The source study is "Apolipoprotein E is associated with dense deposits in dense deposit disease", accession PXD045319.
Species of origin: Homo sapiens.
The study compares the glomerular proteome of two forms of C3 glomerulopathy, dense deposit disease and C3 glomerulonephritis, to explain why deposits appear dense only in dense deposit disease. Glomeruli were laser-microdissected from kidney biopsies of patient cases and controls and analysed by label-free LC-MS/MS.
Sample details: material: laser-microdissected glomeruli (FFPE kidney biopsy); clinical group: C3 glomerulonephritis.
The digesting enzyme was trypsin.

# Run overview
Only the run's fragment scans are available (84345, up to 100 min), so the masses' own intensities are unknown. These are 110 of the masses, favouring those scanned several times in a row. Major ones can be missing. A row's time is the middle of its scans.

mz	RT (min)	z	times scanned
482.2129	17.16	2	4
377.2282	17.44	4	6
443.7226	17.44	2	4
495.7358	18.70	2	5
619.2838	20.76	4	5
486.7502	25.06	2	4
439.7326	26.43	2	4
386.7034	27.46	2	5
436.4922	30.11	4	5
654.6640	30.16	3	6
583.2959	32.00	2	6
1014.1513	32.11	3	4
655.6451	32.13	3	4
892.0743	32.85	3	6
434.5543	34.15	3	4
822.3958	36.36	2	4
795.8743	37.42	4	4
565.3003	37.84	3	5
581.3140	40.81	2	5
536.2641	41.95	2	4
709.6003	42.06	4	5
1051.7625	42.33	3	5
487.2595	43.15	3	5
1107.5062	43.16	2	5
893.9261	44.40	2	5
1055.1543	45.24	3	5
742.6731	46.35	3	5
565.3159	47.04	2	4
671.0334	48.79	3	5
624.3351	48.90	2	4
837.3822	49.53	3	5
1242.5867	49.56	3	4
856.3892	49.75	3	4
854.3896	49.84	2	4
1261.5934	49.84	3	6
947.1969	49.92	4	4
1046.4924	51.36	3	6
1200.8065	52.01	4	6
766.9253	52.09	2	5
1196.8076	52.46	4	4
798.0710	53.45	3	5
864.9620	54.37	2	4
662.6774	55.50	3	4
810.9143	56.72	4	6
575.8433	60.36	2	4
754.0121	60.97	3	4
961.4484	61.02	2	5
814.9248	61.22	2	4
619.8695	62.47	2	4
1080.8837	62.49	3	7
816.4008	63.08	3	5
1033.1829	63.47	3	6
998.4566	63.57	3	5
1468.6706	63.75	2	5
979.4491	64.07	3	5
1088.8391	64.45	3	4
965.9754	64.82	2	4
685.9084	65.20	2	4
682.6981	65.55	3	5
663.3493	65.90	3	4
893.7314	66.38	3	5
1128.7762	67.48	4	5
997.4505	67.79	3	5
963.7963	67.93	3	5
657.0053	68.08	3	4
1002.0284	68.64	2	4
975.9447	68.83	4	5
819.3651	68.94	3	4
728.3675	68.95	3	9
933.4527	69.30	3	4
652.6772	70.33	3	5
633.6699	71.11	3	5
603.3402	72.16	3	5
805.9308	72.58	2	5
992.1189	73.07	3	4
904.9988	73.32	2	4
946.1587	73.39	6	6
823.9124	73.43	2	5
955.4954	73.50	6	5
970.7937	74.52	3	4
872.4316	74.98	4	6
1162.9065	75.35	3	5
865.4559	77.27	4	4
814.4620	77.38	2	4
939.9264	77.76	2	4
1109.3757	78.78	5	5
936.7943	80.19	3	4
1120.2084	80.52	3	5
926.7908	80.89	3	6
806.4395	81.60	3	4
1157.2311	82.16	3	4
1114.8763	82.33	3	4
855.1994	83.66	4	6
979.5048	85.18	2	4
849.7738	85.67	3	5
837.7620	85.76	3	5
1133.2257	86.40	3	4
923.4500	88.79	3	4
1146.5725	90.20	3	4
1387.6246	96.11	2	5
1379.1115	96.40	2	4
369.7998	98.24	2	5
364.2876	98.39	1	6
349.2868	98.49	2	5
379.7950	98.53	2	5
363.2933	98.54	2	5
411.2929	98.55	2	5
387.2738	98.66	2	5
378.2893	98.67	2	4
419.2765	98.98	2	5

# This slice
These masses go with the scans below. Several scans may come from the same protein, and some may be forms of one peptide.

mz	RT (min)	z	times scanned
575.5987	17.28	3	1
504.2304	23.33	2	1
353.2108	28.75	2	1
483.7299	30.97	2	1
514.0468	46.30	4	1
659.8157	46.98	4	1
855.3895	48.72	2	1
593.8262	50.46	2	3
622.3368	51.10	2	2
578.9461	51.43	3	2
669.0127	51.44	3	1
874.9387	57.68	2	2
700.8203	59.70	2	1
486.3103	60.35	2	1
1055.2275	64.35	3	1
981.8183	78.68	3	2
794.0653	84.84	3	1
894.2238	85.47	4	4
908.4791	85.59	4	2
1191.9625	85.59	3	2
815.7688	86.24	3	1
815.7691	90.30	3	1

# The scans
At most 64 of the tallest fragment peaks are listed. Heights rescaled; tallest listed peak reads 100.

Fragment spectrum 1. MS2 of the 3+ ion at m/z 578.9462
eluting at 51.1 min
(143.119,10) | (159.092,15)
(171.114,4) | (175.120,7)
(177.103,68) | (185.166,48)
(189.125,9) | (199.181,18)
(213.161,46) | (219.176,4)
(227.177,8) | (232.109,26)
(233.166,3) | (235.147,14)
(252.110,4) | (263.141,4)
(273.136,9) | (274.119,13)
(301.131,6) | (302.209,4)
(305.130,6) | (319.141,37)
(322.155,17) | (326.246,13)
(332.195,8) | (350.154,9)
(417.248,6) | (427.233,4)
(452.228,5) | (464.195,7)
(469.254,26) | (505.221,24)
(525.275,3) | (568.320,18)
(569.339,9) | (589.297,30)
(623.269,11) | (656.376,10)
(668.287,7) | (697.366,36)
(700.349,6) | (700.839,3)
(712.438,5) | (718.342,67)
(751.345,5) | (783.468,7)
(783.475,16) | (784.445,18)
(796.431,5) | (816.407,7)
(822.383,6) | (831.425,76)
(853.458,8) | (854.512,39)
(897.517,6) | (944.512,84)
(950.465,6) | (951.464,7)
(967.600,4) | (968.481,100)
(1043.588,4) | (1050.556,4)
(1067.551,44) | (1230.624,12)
Likeliest peptide: [+57.0215]-FNWYVDGVEVHNAK [70%]
Fragment matches: imm. W at 159.092 | a1 at 177.103 | b2-H2O at 301.131 | b2 at 319.141 | y3 at 332.195 | y8²⁺ at 427.233 | y4-NH3 at 452.228 | int(NWY) at 464.195 | y4 at 469.254 | b3 at 505.221 | y10-H2O²⁺ at 525.275 | y5 at 568.320 | b4 at 668.287 | y6 at 697.366 | y12-NH3²⁺ at 700.349 | y7 at 796.431 | y8 at 853.458 | y9-H2O at 950.465 | y9-NH3 at 951.464 | y9 at 968.481 | y10 at 1067.551 | y11 at 1230.624

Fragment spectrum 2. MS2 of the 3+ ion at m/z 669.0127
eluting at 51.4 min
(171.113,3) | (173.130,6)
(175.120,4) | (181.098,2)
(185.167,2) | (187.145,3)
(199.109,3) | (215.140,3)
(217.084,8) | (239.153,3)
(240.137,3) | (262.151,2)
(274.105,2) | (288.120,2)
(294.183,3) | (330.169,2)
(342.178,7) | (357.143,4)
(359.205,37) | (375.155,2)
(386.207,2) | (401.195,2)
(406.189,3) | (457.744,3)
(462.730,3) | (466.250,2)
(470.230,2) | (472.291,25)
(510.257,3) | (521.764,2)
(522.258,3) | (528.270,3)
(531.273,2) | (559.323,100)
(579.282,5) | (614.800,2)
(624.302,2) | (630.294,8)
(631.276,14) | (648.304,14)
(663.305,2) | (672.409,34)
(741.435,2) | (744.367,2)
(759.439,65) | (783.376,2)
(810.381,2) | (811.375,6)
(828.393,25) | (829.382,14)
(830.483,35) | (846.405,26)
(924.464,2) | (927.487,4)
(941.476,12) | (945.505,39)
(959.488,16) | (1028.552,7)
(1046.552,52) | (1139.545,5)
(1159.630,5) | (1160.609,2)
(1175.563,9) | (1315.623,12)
Likeliest peptide: QKEFDPTITDASLSLPSR [99%]
Fragment matches: int(PT-CO) at 171.113 | y1 at 175.120 | int(PT-H2O) at 181.098 | int(TI-CO) at 187.145 | int(PT) at 199.109 | int(TI) at 215.140 | int(TD) at 217.084 | b2-H2O at 239.153 | b2-NH3 at 240.137 | y2 at 262.151 | int(DAS) at 274.105 | int(TDA) at 288.120 | int(ITD) at 330.169 | y3-NH3 at 342.178 | y3 at 359.205 | int(TDAS) at 375.155 | b3 at 386.207 | y4 at 472.291 | b9-H2O²⁺ at 521.764 | b9-NH3²⁺ at 522.258 | int(PTITD) at 528.270 | y5 at 559.323 | b10-H2O²⁺ at 579.282 | b11-H2O²⁺ at 614.800 | b5-H2O at 630.294 | b5-NH3 at 631.276 | b5 at 648.304 | y6 at 672.409 | y7-H2O at 741.435 | y7 at 759.439 | b7-H2O at 828.393 | b7-NH3 at 829.382 | y8 at 830.483 | b7 at 846.405 | y9-H2O at 927.487 | b8-H2O at 941.476 | y9 at 945.505 | b8 at 959.488 | y10-H2O at 1028.552 | y10 at 1046.552 | y11 at 1159.630 | b10 at 1175.563 | b12-H2O at 1315.623

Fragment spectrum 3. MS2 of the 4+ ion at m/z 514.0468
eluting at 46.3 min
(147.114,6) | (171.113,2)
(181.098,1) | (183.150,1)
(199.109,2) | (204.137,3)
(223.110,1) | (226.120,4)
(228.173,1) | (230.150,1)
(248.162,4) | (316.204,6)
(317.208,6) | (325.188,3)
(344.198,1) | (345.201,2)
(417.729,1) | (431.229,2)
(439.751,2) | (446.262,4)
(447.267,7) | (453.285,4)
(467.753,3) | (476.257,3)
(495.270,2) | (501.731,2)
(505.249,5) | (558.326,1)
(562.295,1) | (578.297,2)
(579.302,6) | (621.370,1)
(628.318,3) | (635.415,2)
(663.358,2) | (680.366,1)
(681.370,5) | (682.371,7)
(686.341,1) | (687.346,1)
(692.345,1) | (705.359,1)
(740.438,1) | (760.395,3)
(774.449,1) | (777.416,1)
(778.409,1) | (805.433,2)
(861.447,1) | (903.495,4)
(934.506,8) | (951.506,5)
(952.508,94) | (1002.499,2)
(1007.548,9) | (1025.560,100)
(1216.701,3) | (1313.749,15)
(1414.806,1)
Likeliest peptide: KVPQVSTPTLVEVSRS[+27.9949]LGK [20%]; or KVPQVSTPTLVEVS[+27.9949]RSLGK [20%]
Localization is not certain.
Fragment matches, assuming the first: y1 at 147.114 | y2 at 204.137 | b2 at 228.173 | b4 at 453.285 | y10²⁺ at 558.326 | b6-H2O at 621.370 | b7 at 740.438 | y7 at 774.449 | y8 at 903.495 | y11 at 1216.701 | y12 at 1313.749 | y13 at 1414.806

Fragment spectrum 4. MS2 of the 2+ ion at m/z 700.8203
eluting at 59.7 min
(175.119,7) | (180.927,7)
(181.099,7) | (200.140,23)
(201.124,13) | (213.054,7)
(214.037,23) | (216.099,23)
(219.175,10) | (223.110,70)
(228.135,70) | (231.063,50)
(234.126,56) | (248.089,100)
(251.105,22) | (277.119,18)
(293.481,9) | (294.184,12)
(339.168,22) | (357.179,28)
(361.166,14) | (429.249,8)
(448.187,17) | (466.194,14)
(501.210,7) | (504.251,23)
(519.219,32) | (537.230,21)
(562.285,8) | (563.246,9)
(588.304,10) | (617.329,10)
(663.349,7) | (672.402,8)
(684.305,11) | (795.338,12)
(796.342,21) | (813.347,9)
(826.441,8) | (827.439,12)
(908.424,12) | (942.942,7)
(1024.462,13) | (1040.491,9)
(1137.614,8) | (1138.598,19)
Likeliest peptide: SYNTAFELNIND [99%]
Fragment matches: int(LN-CO) at 200.140 | int(NT) at 216.099 | a2 at 223.110 | int(LN) at 228.135 | y2-NH3 at 231.063 | y2 at 248.089 | b2 at 251.105 | int(FE) at 277.119 | int(ELN-H2O) at 339.168 | int(ELN) at 357.179 | y3 at 361.166 | b4-H2O at 448.187 | b4 at 466.194 | int(FELN) at 504.251 | b5-H2O at 519.219 | b5 at 537.230 | y5 at 588.304 | b6 at 684.305 | b7-H2O at 795.338 | b7 at 813.347 | b8-H2O at 908.424 | b9 at 1040.491

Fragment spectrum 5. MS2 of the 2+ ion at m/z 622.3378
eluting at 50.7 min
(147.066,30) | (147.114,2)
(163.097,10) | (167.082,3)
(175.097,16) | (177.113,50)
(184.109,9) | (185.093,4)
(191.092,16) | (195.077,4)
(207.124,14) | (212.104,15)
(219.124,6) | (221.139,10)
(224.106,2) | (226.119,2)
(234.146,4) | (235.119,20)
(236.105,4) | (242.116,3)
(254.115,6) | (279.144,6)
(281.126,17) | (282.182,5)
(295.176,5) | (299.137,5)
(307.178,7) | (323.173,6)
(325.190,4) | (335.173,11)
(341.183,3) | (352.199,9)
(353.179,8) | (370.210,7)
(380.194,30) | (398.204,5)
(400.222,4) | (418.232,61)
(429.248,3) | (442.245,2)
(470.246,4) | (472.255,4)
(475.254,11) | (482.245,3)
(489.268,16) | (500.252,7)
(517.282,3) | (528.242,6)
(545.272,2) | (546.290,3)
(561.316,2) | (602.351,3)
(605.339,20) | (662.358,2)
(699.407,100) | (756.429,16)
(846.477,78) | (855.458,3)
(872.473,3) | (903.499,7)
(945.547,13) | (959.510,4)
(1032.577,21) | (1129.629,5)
Likeliest peptide: [+57.0215]-GPSVFPLAPSSK [80%]
Fragment matches: y1 at 147.114 | int(PS-H2O) at 167.082 | a2 at 184.109 | int(PS) at 185.093 | b2 at 212.104 | y2 at 234.146 | b3-H2O at 281.126 | int(PLA) at 282.182 | b3 at 299.137 | a4 at 370.210 | b4-H2O at 380.194 | b4 at 398.204 | y4-H2O at 400.222 | y4 at 418.232 | int(FPLA) at 429.248 | y5 at 489.268 | a5 at 517.282 | b5 at 545.272 | y6 at 602.351 | y7 at 699.407 | y8 at 846.477 | y9 at 945.547 | y10 at 1032.577 | y11 at 1129.629

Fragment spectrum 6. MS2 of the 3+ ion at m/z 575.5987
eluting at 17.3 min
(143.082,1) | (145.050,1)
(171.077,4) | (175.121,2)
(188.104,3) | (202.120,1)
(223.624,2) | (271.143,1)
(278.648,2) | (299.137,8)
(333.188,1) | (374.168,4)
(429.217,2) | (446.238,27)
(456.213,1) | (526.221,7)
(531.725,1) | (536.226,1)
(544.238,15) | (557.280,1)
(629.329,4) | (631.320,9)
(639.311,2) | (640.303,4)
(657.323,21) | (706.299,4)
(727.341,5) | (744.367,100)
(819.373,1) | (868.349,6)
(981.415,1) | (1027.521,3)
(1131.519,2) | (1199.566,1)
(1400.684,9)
Likeliest peptide: unassigned

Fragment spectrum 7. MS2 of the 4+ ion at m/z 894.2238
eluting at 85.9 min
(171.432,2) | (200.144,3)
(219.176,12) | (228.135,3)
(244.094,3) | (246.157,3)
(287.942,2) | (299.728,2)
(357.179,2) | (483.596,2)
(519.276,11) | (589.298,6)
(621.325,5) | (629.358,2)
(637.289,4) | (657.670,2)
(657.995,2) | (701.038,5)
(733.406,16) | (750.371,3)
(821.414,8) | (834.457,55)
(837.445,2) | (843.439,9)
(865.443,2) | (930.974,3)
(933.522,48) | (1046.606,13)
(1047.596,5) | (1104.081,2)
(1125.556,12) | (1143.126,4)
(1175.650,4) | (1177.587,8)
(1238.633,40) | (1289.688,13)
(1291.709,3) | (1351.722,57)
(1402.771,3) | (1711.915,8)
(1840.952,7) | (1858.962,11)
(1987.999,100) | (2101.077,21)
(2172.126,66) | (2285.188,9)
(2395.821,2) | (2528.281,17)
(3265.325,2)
Likeliest peptide: SGNTFRPEVHLLPPPSEELALNELVTLTC[+57.0215]LAR [99%]
Fragment matches: int(LN) at 228.135 | int(NE) at 244.094 | y2 at 246.157 | int(LNE) at 357.179 | b13³⁺ at 483.596 | y4 at 519.276 | int(PPPSEE) at 637.289 | b19³⁺ at 701.038 | y6 at 733.406 | y7 at 834.457 | b23³⁺ at 843.439 | b16²⁺ at 865.443 | y8 at 933.522 | y9 at 1046.606 | b10 at 1125.556 | y10 at 1175.650 | b11 at 1238.633 | y11 at 1289.688 | b12 at 1351.722 | y12 at 1402.771 | b16-H2O at 1711.915 | b17-H2O at 1840.952 | b17 at 1858.962 | b18 at 1987.999 | b19 at 2101.077 | b20 at 2172.126 | b21 at 2285.188 | b23 at 2528.281

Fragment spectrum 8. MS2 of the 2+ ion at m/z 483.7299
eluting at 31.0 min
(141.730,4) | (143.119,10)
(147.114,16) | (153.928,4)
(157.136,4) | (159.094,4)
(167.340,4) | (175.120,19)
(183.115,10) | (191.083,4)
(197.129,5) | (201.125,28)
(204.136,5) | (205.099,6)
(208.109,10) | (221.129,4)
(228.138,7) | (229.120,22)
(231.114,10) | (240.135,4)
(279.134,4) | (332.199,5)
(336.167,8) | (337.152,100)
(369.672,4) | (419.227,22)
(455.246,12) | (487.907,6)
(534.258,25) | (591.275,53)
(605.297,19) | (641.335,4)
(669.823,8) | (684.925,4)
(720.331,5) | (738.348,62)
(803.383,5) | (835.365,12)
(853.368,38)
Likeliest peptide: LDFGN[+0.9840]SQGK [98%]
Fragment matches: y1 at 147.114 | a2 at 201.125 | y2 at 204.136 | int(FG) at 205.099 | b2 at 229.120 | y3 at 332.199 | y7²⁺ at 369.672 | y4 at 419.227 | y5 at 534.258 | y6 at 591.275 | y7-H2O at 720.331 | y7 at 738.348 | y8-H2O at 835.365 | y8 at 853.368

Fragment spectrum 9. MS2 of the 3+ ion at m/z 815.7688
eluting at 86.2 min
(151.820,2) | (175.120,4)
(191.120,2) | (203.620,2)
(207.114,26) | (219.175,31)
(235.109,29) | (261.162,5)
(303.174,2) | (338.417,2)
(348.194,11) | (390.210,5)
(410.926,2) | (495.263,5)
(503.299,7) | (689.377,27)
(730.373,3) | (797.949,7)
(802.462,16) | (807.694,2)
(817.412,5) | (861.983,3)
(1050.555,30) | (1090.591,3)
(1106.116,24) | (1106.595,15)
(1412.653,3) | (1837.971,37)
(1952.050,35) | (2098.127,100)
Likeliest peptide: AYIFIDEAH[+57.0215]ITQALIWLSQR [65%]; or AYIFIDE[+57.0215]AHITQALIWLSQR [5%]
Localization is not certain.
Fragment matches, assuming the first: y1 at 175.120 | a2 at 207.114 | b2 at 235.109 | int(IF) at 261.162 | y2 at 303.174 | b3 at 348.194 | y3 at 390.210 | b4 at 495.263 | y4 at 503.299 | y5 at 689.377 | b12²⁺ at 730.373 | y6 at 802.462 | y14²⁺ at 861.983 | y18²⁺ at 1106.116 | y15 at 1837.971 | y17 at 2098.127

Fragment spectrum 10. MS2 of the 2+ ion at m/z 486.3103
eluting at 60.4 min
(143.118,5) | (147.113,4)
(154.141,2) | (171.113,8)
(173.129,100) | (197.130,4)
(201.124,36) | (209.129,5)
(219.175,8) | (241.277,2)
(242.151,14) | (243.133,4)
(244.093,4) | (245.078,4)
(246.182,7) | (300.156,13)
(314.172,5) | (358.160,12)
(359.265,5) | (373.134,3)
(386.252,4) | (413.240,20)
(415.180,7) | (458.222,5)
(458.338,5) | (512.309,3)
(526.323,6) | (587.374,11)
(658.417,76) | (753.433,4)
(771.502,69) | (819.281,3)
Likeliest peptide: SLIAEVLVK [99%]
Fragment matches: y1 at 147.113 | a2 at 173.129 | b2 at 201.124 | y2 at 246.182 | int(AEV) at 300.156 | int(IAE) at 314.172 | y3 at 359.265 | y7²⁺ at 386.252 | int(IAEV) at 413.240 | y4 at 458.338 | y5 at 587.374 | y6 at 658.417 | y7 at 771.502

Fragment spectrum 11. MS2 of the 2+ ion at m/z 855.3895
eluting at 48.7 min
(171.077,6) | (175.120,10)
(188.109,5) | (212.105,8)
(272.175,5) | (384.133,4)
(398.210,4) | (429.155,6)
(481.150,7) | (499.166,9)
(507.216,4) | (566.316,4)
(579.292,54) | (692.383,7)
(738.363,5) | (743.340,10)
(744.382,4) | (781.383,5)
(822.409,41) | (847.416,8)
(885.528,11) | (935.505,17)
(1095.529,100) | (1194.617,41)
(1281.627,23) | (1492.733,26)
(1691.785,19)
Likeliest peptide: unidentified

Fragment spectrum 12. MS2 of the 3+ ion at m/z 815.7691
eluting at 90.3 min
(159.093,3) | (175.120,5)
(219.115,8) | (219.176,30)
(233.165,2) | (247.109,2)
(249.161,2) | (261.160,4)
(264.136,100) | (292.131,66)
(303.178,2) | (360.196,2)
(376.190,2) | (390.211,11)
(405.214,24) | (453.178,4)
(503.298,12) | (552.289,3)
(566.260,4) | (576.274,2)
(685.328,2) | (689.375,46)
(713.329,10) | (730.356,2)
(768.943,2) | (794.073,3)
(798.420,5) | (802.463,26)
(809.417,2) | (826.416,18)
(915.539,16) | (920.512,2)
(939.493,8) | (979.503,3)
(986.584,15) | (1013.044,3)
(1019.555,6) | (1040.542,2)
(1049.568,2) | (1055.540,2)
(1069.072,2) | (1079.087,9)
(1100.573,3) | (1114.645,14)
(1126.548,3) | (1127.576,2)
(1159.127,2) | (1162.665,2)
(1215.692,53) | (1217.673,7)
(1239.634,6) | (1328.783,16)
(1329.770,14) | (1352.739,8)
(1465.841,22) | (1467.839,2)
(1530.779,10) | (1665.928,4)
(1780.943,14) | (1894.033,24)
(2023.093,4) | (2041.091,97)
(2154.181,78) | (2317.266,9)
Likeliest peptide: [+57.0215]-AYIFIDEAHITQALIWLSQR [85%]
Fragment matches: imm. W at 159.093 | y1 at 175.120 | int(IF-CO) at 233.165 | int(IF) at 261.160 | a2 at 264.136 | b2 at 292.131 | y2 at 303.178 | int(FID) at 376.190 | y3 at 390.211 | b3 at 405.214 | int(DEAH) at 453.178 | y4 at 503.298 | b4 at 552.289 | y5 at 689.375 | b12²⁺ at 730.356 | y13²⁺ at 768.943 | y6 at 802.463 | y7 at 915.539 | y8 at 986.584 | b17-H2O²⁺ at 1019.555 | y18-NH3²⁺ at 1069.072 | y9 at 1114.645 | b19-NH3²⁺ at 1127.576 | y19²⁺ at 1159.127 | y10 at 1215.692 | y11 at 1328.783 | y12 at 1465.841 | b13 at 1530.779 | y14 at 1665.928 | y15 at 1780.943 | y16 at 1894.033 | y17-H2O at 2023.093 | y17 at 2041.091 | y18 at 2154.181 | y19 at 2317.266

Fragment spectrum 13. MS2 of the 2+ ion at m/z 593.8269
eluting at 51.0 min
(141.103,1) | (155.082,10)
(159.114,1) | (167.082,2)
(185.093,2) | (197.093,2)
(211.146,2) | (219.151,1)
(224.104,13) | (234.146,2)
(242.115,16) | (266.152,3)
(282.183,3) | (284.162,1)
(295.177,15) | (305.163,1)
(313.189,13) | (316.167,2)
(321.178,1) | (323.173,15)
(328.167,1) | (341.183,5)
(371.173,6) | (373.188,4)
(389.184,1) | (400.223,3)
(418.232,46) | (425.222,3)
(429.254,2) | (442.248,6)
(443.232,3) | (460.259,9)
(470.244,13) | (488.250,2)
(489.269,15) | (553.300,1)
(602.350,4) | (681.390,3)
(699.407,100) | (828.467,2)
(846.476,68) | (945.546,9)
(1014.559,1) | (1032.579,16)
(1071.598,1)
Likeliest peptide: GPSVFPLAPSSK [99%]
Fragment matches: b2 at 155.082 | int(PS-H2O) at 167.082 | int(PS) at 185.093 | int(PL) at 211.146 | b3-H2O at 224.104 | y2 at 234.146 | b3 at 242.115 | int(PSV-H2O) at 266.152 | int(PLA) at 282.183 | int(PSV) at 284.162 | a4 at 313.189 | y3 at 321.178 | b4-H2O at 323.173 | b4 at 341.183 | y4-H2O at 400.223 | y4 at 418.232 | int(FPLA) at 429.254 | a5 at 460.259 | b5-H2O at 470.244 | b5 at 488.250 | y5 at 489.269 | int(PLAPSS) at 553.300 | y6 at 602.350 | y7-H2O at 681.390 | y7 at 699.407 | y8-H2O at 828.467 | y8 at 846.476 | y9 at 945.546 | y10-H2O at 1014.559 | y10 at 1032.579

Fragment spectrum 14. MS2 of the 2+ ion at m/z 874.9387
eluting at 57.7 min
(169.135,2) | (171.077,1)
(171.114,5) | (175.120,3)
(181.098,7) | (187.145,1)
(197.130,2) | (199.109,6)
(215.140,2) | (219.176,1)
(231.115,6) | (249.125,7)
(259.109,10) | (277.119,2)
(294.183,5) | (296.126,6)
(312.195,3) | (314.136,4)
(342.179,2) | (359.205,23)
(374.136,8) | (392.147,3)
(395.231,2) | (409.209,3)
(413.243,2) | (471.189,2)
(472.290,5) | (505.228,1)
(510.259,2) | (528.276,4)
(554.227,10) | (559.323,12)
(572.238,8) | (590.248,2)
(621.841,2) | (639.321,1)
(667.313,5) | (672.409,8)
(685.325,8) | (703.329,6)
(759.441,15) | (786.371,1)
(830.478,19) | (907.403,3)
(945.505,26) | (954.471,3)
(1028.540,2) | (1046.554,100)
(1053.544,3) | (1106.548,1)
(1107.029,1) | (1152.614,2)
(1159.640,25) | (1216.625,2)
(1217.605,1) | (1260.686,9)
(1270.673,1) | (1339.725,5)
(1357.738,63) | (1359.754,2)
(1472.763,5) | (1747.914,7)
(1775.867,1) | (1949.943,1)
Compared with scan 2, the neutral mass is about 256.15 Da lighter. Recurring here: scan 2's y4, y5, y6, y7, y8, y9, y10 and y11. Shifted by that mass: scan 2's b5 to 392.147 (b3 here), b7 to 590.248 (b5 here), b8 to 703.329 (b6 here).
Likeliest peptide: EFDPTITDASLSLPSR [99%]
Fragment matches: int(PT-CO) at 171.114 | y1 at 175.120 | int(PT-H2O) at 181.098 | int(TI-CO) at 187.145 | int(TI-H2O) at 197.130 | int(PT) at 199.109 | int(TI) at 215.140 | a2 at 249.125 | b2-H2O at 259.109 | b2 at 277.119 | int(PTI-H2O) at 294.183 | int(DPT-H2O) at 296.126 | int(PTI) at 312.195 | int(DPT) at 314.136 | y3-NH3 at 342.179 | y3 at 359.205 | b3-H2O at 374.136 | b3 at 392.147 | int(PTIT) at 413.243 | b4-H2O at 471.189 | y4 at 472.290 | y5 at 559.323 | b5-H2O at 572.238 | b5 at 590.248 | y12-H2O²⁺ at 621.841 | y6 at 672.409 | b6-H2O at 685.325 | b6 at 703.329 | y7 at 759.441 | b7-H2O at 786.371 | y8 at 830.478 | y9 at 945.505 | y10-H2O at 1028.540 | y10 at 1046.554 | y11 at 1159.640 | y12 at 1260.686 | y13-H2O at 1339.725 | y13 at 1357.738 | y14 at 1472.763

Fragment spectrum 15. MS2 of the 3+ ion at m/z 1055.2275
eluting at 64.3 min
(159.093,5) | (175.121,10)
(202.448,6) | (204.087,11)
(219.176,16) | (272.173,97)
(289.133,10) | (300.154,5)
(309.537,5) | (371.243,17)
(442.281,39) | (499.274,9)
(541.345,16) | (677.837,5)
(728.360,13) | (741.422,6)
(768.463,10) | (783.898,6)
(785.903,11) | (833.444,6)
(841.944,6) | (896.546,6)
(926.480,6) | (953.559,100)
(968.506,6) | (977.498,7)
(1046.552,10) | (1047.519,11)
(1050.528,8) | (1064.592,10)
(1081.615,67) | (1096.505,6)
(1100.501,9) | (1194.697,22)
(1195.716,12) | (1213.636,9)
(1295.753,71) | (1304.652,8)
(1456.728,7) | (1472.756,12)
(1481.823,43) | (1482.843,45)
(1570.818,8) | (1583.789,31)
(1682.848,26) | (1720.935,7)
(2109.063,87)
Likeliest peptide: C[+57.0215]KPITGTINDLNQQVWTLQGQNLVAVPR [99%]
Fragment matches: imm. W at 159.093 | y1 at 175.121 | y2 at 272.173 | b2 at 289.133 | y3 at 371.243 | y4 at 442.281 | b4 at 499.274 | y5 at 541.345 | b13²⁺ at 728.360 | y13²⁺ at 741.422 | y7 at 768.463 | b14-NH3²⁺ at 783.898 | b15²⁺ at 841.944 | y8 at 896.546 | b16-NH3²⁺ at 926.480 | y9 at 953.559 | b9-NH3 at 968.506 | y10-NH3 at 1064.592 | y10 at 1081.615 | y11 at 1194.697 | b11 at 1213.636 | y12 at 1295.753 | y13 at 1481.823 | b14 at 1583.789 | b15 at 1682.848

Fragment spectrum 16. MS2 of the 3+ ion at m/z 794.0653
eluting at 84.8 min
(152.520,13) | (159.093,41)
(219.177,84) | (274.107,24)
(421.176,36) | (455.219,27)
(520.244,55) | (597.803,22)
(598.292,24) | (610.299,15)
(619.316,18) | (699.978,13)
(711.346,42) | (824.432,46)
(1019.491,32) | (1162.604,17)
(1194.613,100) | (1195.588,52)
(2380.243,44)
Likeliest peptide: [+57.0215]-SEFVVPDLELPSWLTTGNYR [40%]
Fragment matches: imm. W at 159.093 | b2 at 274.107 | b3 at 421.176 | int(PDLE) at 455.219 | b4 at 520.244 | y10²⁺ at 597.803 | y5 at 610.299 | b5 at 619.316 | y6 at 711.346 | y7 at 824.432

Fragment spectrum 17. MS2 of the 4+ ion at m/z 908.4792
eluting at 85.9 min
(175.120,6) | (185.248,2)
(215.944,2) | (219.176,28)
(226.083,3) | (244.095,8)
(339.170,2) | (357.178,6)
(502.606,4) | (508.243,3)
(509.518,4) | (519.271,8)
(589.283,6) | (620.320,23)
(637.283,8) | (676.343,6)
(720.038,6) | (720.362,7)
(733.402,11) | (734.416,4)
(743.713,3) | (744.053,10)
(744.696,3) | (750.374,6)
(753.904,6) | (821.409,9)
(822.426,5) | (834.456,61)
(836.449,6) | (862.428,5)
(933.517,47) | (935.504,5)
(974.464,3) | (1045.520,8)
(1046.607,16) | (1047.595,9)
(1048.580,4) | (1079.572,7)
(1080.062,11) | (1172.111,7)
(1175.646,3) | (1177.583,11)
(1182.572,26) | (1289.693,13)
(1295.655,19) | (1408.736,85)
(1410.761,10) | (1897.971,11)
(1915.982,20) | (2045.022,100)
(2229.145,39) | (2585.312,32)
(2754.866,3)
Compared with scan 7, the neutral mass is about 57.02 Da heavier. The peaks in common include scan 7's y4, y6, y7, y8, y9, y10 and y11. Shifted by that mass, divided by the ion's charge: that scan's b10 to 1182.572, b11 to 1295.655, b12 to 1408.736, b13³⁺ to 502.606, b17 to 1915.982.
Likeliest peptide: [+57.0215]-SGNTFRPEVHLLPPPSEELALNELVTLTC[+57.0215]LAR [75%]
Fragment matches: y1 at 175.120 | int(NE-H2O) at 226.083 | int(NE) at 244.095 | int(LNE-H2O) at 339.170 | int(LNE) at 357.178 | b13³⁺ at 502.606 | int(PPPSE) at 508.243 | y4 at 519.271 | y5 at 620.320 | int(PPPSEE) at 637.283 | b19³⁺ at 720.038 | y6 at 733.402 | b20³⁺ at 743.713 | y7 at 834.456 | b23³⁺ at 862.428 | y8 at 933.517 | b9 at 1045.520 | y9 at 1046.607 | y10 at 1175.646 | b10 at 1182.572 | y11 at 1289.693 | b11 at 1295.655 | b12 at 1408.736 | b17-H2O at 1897.971 | b17 at 1915.982 | b18 at 2045.022 | b20 at 2229.145 | b23 at 2585.312

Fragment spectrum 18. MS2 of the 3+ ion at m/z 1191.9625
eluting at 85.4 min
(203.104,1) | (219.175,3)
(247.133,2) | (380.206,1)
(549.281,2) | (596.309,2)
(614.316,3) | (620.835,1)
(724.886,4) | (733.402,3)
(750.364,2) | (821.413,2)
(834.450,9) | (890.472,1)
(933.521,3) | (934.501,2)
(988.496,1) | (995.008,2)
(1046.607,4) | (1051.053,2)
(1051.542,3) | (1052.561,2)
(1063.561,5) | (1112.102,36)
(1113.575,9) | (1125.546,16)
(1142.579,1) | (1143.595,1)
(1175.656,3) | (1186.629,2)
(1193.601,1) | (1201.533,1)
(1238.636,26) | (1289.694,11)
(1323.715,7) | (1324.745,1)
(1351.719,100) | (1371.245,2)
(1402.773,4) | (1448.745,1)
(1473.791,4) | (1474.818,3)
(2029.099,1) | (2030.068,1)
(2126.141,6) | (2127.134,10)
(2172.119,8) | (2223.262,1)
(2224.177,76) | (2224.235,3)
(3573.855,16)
The same neutral mass as scan 7, in a different charge state. Recurring here: that scan's b20, y6, y7, y8, y9, y10, y11 and y12.
Likeliest peptide: SGNTFRPEVHLLPPPSEELALNELVTLTC[+57.0215]LAR [90%]
Fragment matches: b13²⁺ at 724.886 | y6 at 733.402 | y7 at 834.450 | y8 at 933.521 | b9 at 988.496 | y9 at 1046.607 | b19²⁺ at 1051.053 | y19²⁺ at 1063.561 | y20²⁺ at 1112.102 | b10 at 1125.546 | y10 at 1175.656 | b11 at 1238.636 | y11 at 1289.694 | a12 at 1323.715 | b12 at 1351.719 | y12 at 1402.773 | b13 at 1448.745 | y13 at 1473.791 | y18 at 2029.099 | y19 at 2126.141 | y19 iso1 at 2127.134 | b20 at 2172.119

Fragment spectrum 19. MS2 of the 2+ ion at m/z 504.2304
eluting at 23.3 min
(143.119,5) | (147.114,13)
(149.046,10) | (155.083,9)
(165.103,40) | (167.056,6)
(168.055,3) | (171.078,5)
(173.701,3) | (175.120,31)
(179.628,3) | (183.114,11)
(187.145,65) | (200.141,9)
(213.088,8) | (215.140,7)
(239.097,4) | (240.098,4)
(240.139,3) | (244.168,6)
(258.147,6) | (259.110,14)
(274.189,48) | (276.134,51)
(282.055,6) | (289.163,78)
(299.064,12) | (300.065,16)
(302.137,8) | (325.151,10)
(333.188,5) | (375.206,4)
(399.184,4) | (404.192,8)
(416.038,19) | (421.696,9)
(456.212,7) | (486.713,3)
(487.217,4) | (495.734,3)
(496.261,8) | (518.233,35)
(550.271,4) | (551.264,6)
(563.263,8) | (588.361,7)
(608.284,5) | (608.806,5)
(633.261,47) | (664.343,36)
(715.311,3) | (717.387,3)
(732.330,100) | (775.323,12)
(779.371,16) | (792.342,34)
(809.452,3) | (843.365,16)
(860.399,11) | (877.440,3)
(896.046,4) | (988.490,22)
Likeliest peptide: FQVDNN[+0.9840]NR [95%]
Fragment matches: y1 at 175.120 | b2-NH3 at 259.110 | b2 at 276.134 | y2 at 289.163 | b3 at 375.206 | y3 at 404.192 | y7-H2O²⁺ at 421.696 | y4 at 518.233 | y5 at 633.261 | y6-NH3 at 715.311 | y6 at 732.330 | y7-NH3 at 843.365 | y7 at 860.399

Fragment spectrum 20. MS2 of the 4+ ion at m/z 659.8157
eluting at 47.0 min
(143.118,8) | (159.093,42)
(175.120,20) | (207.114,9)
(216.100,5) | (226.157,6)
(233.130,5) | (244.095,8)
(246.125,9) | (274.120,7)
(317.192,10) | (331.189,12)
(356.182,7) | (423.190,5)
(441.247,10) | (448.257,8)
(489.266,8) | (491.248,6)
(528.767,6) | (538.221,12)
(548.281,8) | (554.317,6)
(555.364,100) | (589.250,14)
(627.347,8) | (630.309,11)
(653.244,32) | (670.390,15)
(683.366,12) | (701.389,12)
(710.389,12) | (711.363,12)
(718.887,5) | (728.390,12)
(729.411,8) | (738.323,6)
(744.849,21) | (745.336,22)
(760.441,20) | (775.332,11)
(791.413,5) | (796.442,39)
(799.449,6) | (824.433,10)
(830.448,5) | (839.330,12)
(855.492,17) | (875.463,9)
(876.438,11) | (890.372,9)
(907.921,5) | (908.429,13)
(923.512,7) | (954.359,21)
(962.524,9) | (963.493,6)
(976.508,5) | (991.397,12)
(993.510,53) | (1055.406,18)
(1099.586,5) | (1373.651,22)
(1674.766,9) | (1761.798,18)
Likeliest peptide: KPSQLSSFSWDNC[+57.0215]DEGKDPAVIR [99%]
Fragment matches: imm. W at 159.093 | y1 at 175.120 | b2 at 226.157 | b7-NH3²⁺ at 356.182 | b4 at 441.247 | y5 at 555.364 | y11²⁺ at 630.309 | y6 at 670.390 | b7-H2O at 710.389 | b7-NH3 at 711.363 | b7 at 728.390 | y13²⁺ at 744.849 | b8 at 875.463 | y10 at 1099.586 | y12 at 1373.651 | y14 at 1674.766 | y15 at 1761.798

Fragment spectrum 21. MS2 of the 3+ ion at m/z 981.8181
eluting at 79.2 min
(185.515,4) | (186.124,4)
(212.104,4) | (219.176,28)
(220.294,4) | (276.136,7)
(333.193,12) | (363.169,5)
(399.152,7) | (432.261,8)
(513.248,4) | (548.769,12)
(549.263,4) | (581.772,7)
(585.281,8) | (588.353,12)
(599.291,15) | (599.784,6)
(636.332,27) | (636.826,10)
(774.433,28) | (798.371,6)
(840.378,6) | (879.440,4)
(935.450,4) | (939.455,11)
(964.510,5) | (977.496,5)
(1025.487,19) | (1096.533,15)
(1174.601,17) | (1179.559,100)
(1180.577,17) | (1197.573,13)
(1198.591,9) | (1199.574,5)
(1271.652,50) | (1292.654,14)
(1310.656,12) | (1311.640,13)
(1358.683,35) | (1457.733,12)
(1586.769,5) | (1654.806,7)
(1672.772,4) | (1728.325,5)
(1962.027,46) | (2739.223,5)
Likeliest peptide: TSQTWH[+57.0215]GGIATIFQSPGDEVWGVVWK [20%]; or [+57.0215]-TSQTWHGGIATIFQSPGDEVWGVVWK [15%]
Localization is not certain.
Fragment matches, assuming the first: int(FQ) at 276.136 | y2 at 333.193 | int(FQS) at 363.169 | int(PGDE) at 399.152 | y3 at 432.261 | b9²⁺ at 513.248 | b10²⁺ at 548.769 | y5 at 588.353 | b11²⁺ at 599.291 | y11²⁺ at 636.332 | y6 at 774.433 | b6 at 798.371 | b9 at 1025.487 | b10 at 1096.533 | y10 at 1174.601 | b11-H2O at 1179.559 | b11 at 1197.573 | y11 at 1271.652 | b12-H2O at 1292.654 | b12 at 1310.656 | y12 at 1358.683 | b13 at 1457.733 | b15-H2O at 1654.806

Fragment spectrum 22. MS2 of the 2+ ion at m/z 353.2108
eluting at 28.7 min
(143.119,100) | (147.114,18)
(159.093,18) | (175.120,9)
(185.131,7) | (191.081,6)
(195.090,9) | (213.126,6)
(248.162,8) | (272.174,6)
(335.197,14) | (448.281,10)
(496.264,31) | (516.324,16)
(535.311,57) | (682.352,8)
Likeliest peptide: LGSLSTK [98%]
Fragment matches: a2 at 143.119 | y1 at 147.114 | y2 at 248.162 | y3 at 335.197 | y4 at 448.281 | y5 at 535.311

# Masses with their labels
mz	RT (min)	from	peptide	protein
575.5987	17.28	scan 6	unknown	-
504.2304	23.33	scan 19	FQVDNN[+0.9840]NR	A2M
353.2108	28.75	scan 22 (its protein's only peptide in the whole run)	LGSLSTK	PLIN2 (rests on one peptide)
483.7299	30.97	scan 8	LDFGN[+0.9840]SQGK	GGCT
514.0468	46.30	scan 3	KVPQVSTPTLVEVSRS[+27.9949]LGK (only a guess)	ALB of Bos taurus, a contaminant, if the peptide is right
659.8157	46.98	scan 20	KPSQLSSFSWDNC[+57.0215]DEGKDPAVIR	GM2A
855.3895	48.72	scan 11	unknown	-
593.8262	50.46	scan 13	GPSVFPLAPSSK	Immunoglobulin gamma-1 heavy chain (P0DOX5) (or a close relative)
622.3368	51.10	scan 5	[+57.0215]-GPSVFPLAPSSK (uncertain)	Immunoglobulin gamma-1 heavy chain (P0DOX5) (or a close relative), if the peptide is right
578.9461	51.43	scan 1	[+57.0215]-FNWYVDGVEVHNAK (uncertain)	Immunoglobulin gamma-1 heavy chain (P0DOX5) (or a close relative), if the peptide is right
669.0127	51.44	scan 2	QKEFDPTITDASLSLPSR	CALD1
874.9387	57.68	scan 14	EFDPTITDASLSLPSR	CALD1
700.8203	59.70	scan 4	SYNTAFELNIND	IL36G
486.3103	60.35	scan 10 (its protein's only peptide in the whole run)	SLIAEVLVK	SCGB1D2 (rests on one peptide)
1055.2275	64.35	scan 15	C[+57.0215]KPITGTINDLNQQVWTLQGQNLVAVPR	IL36G
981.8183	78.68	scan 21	TSQTWH[+57.0215]GGIATIFQSPGDEVWGVVWK (only a guess)	GGCT, if the peptide is right
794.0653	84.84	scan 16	[+57.0215]-SEFVVPDLELPSWLTTGNYR (only a guess)	GM2A, if the peptide is right
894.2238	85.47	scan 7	SGNTFRPEVHLLPPPSEELALNELVTLTC[+57.0215]LAR	IGHA1 (or a close relative)
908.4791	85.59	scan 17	[+57.0215]-SGNTFRPEVHLLPPPSEELALNELVTLTC[+57.0215]LAR (uncertain)	IGHA1 (or a close relative), if the peptide is right
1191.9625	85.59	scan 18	SGNTFRPEVHLLPPPSEELALNELVTLTC[+57.0215]LAR	IGHA1 (or a close relative)
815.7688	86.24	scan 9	AYIFIDEAH[+57.0215]ITQALIWLSQR (uncertain)	A2M, if the peptide is right
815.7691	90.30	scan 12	[+57.0215]-AYIFIDEAHITQALIWLSQR	A2M

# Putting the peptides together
- Scans 2 and 14: 2 peptides of Caldesmon (CALD1, Q05682). These scans cover residues 118-135 of its 793 residues.
- Scans 4 and 15: 2 peptides of Interleukin-36 gamma (IL36G, Q9NZH8). These scans cover residues 20-47 and 158-169 of its 169 residues.
- Scans 12 and 19: 2 peptides of Alpha-2-macroglobulin (A2M, P01023). These scans cover residues 1054-1073 and 1290-1297 of its 1474 residues. Scan 9 may belong here too.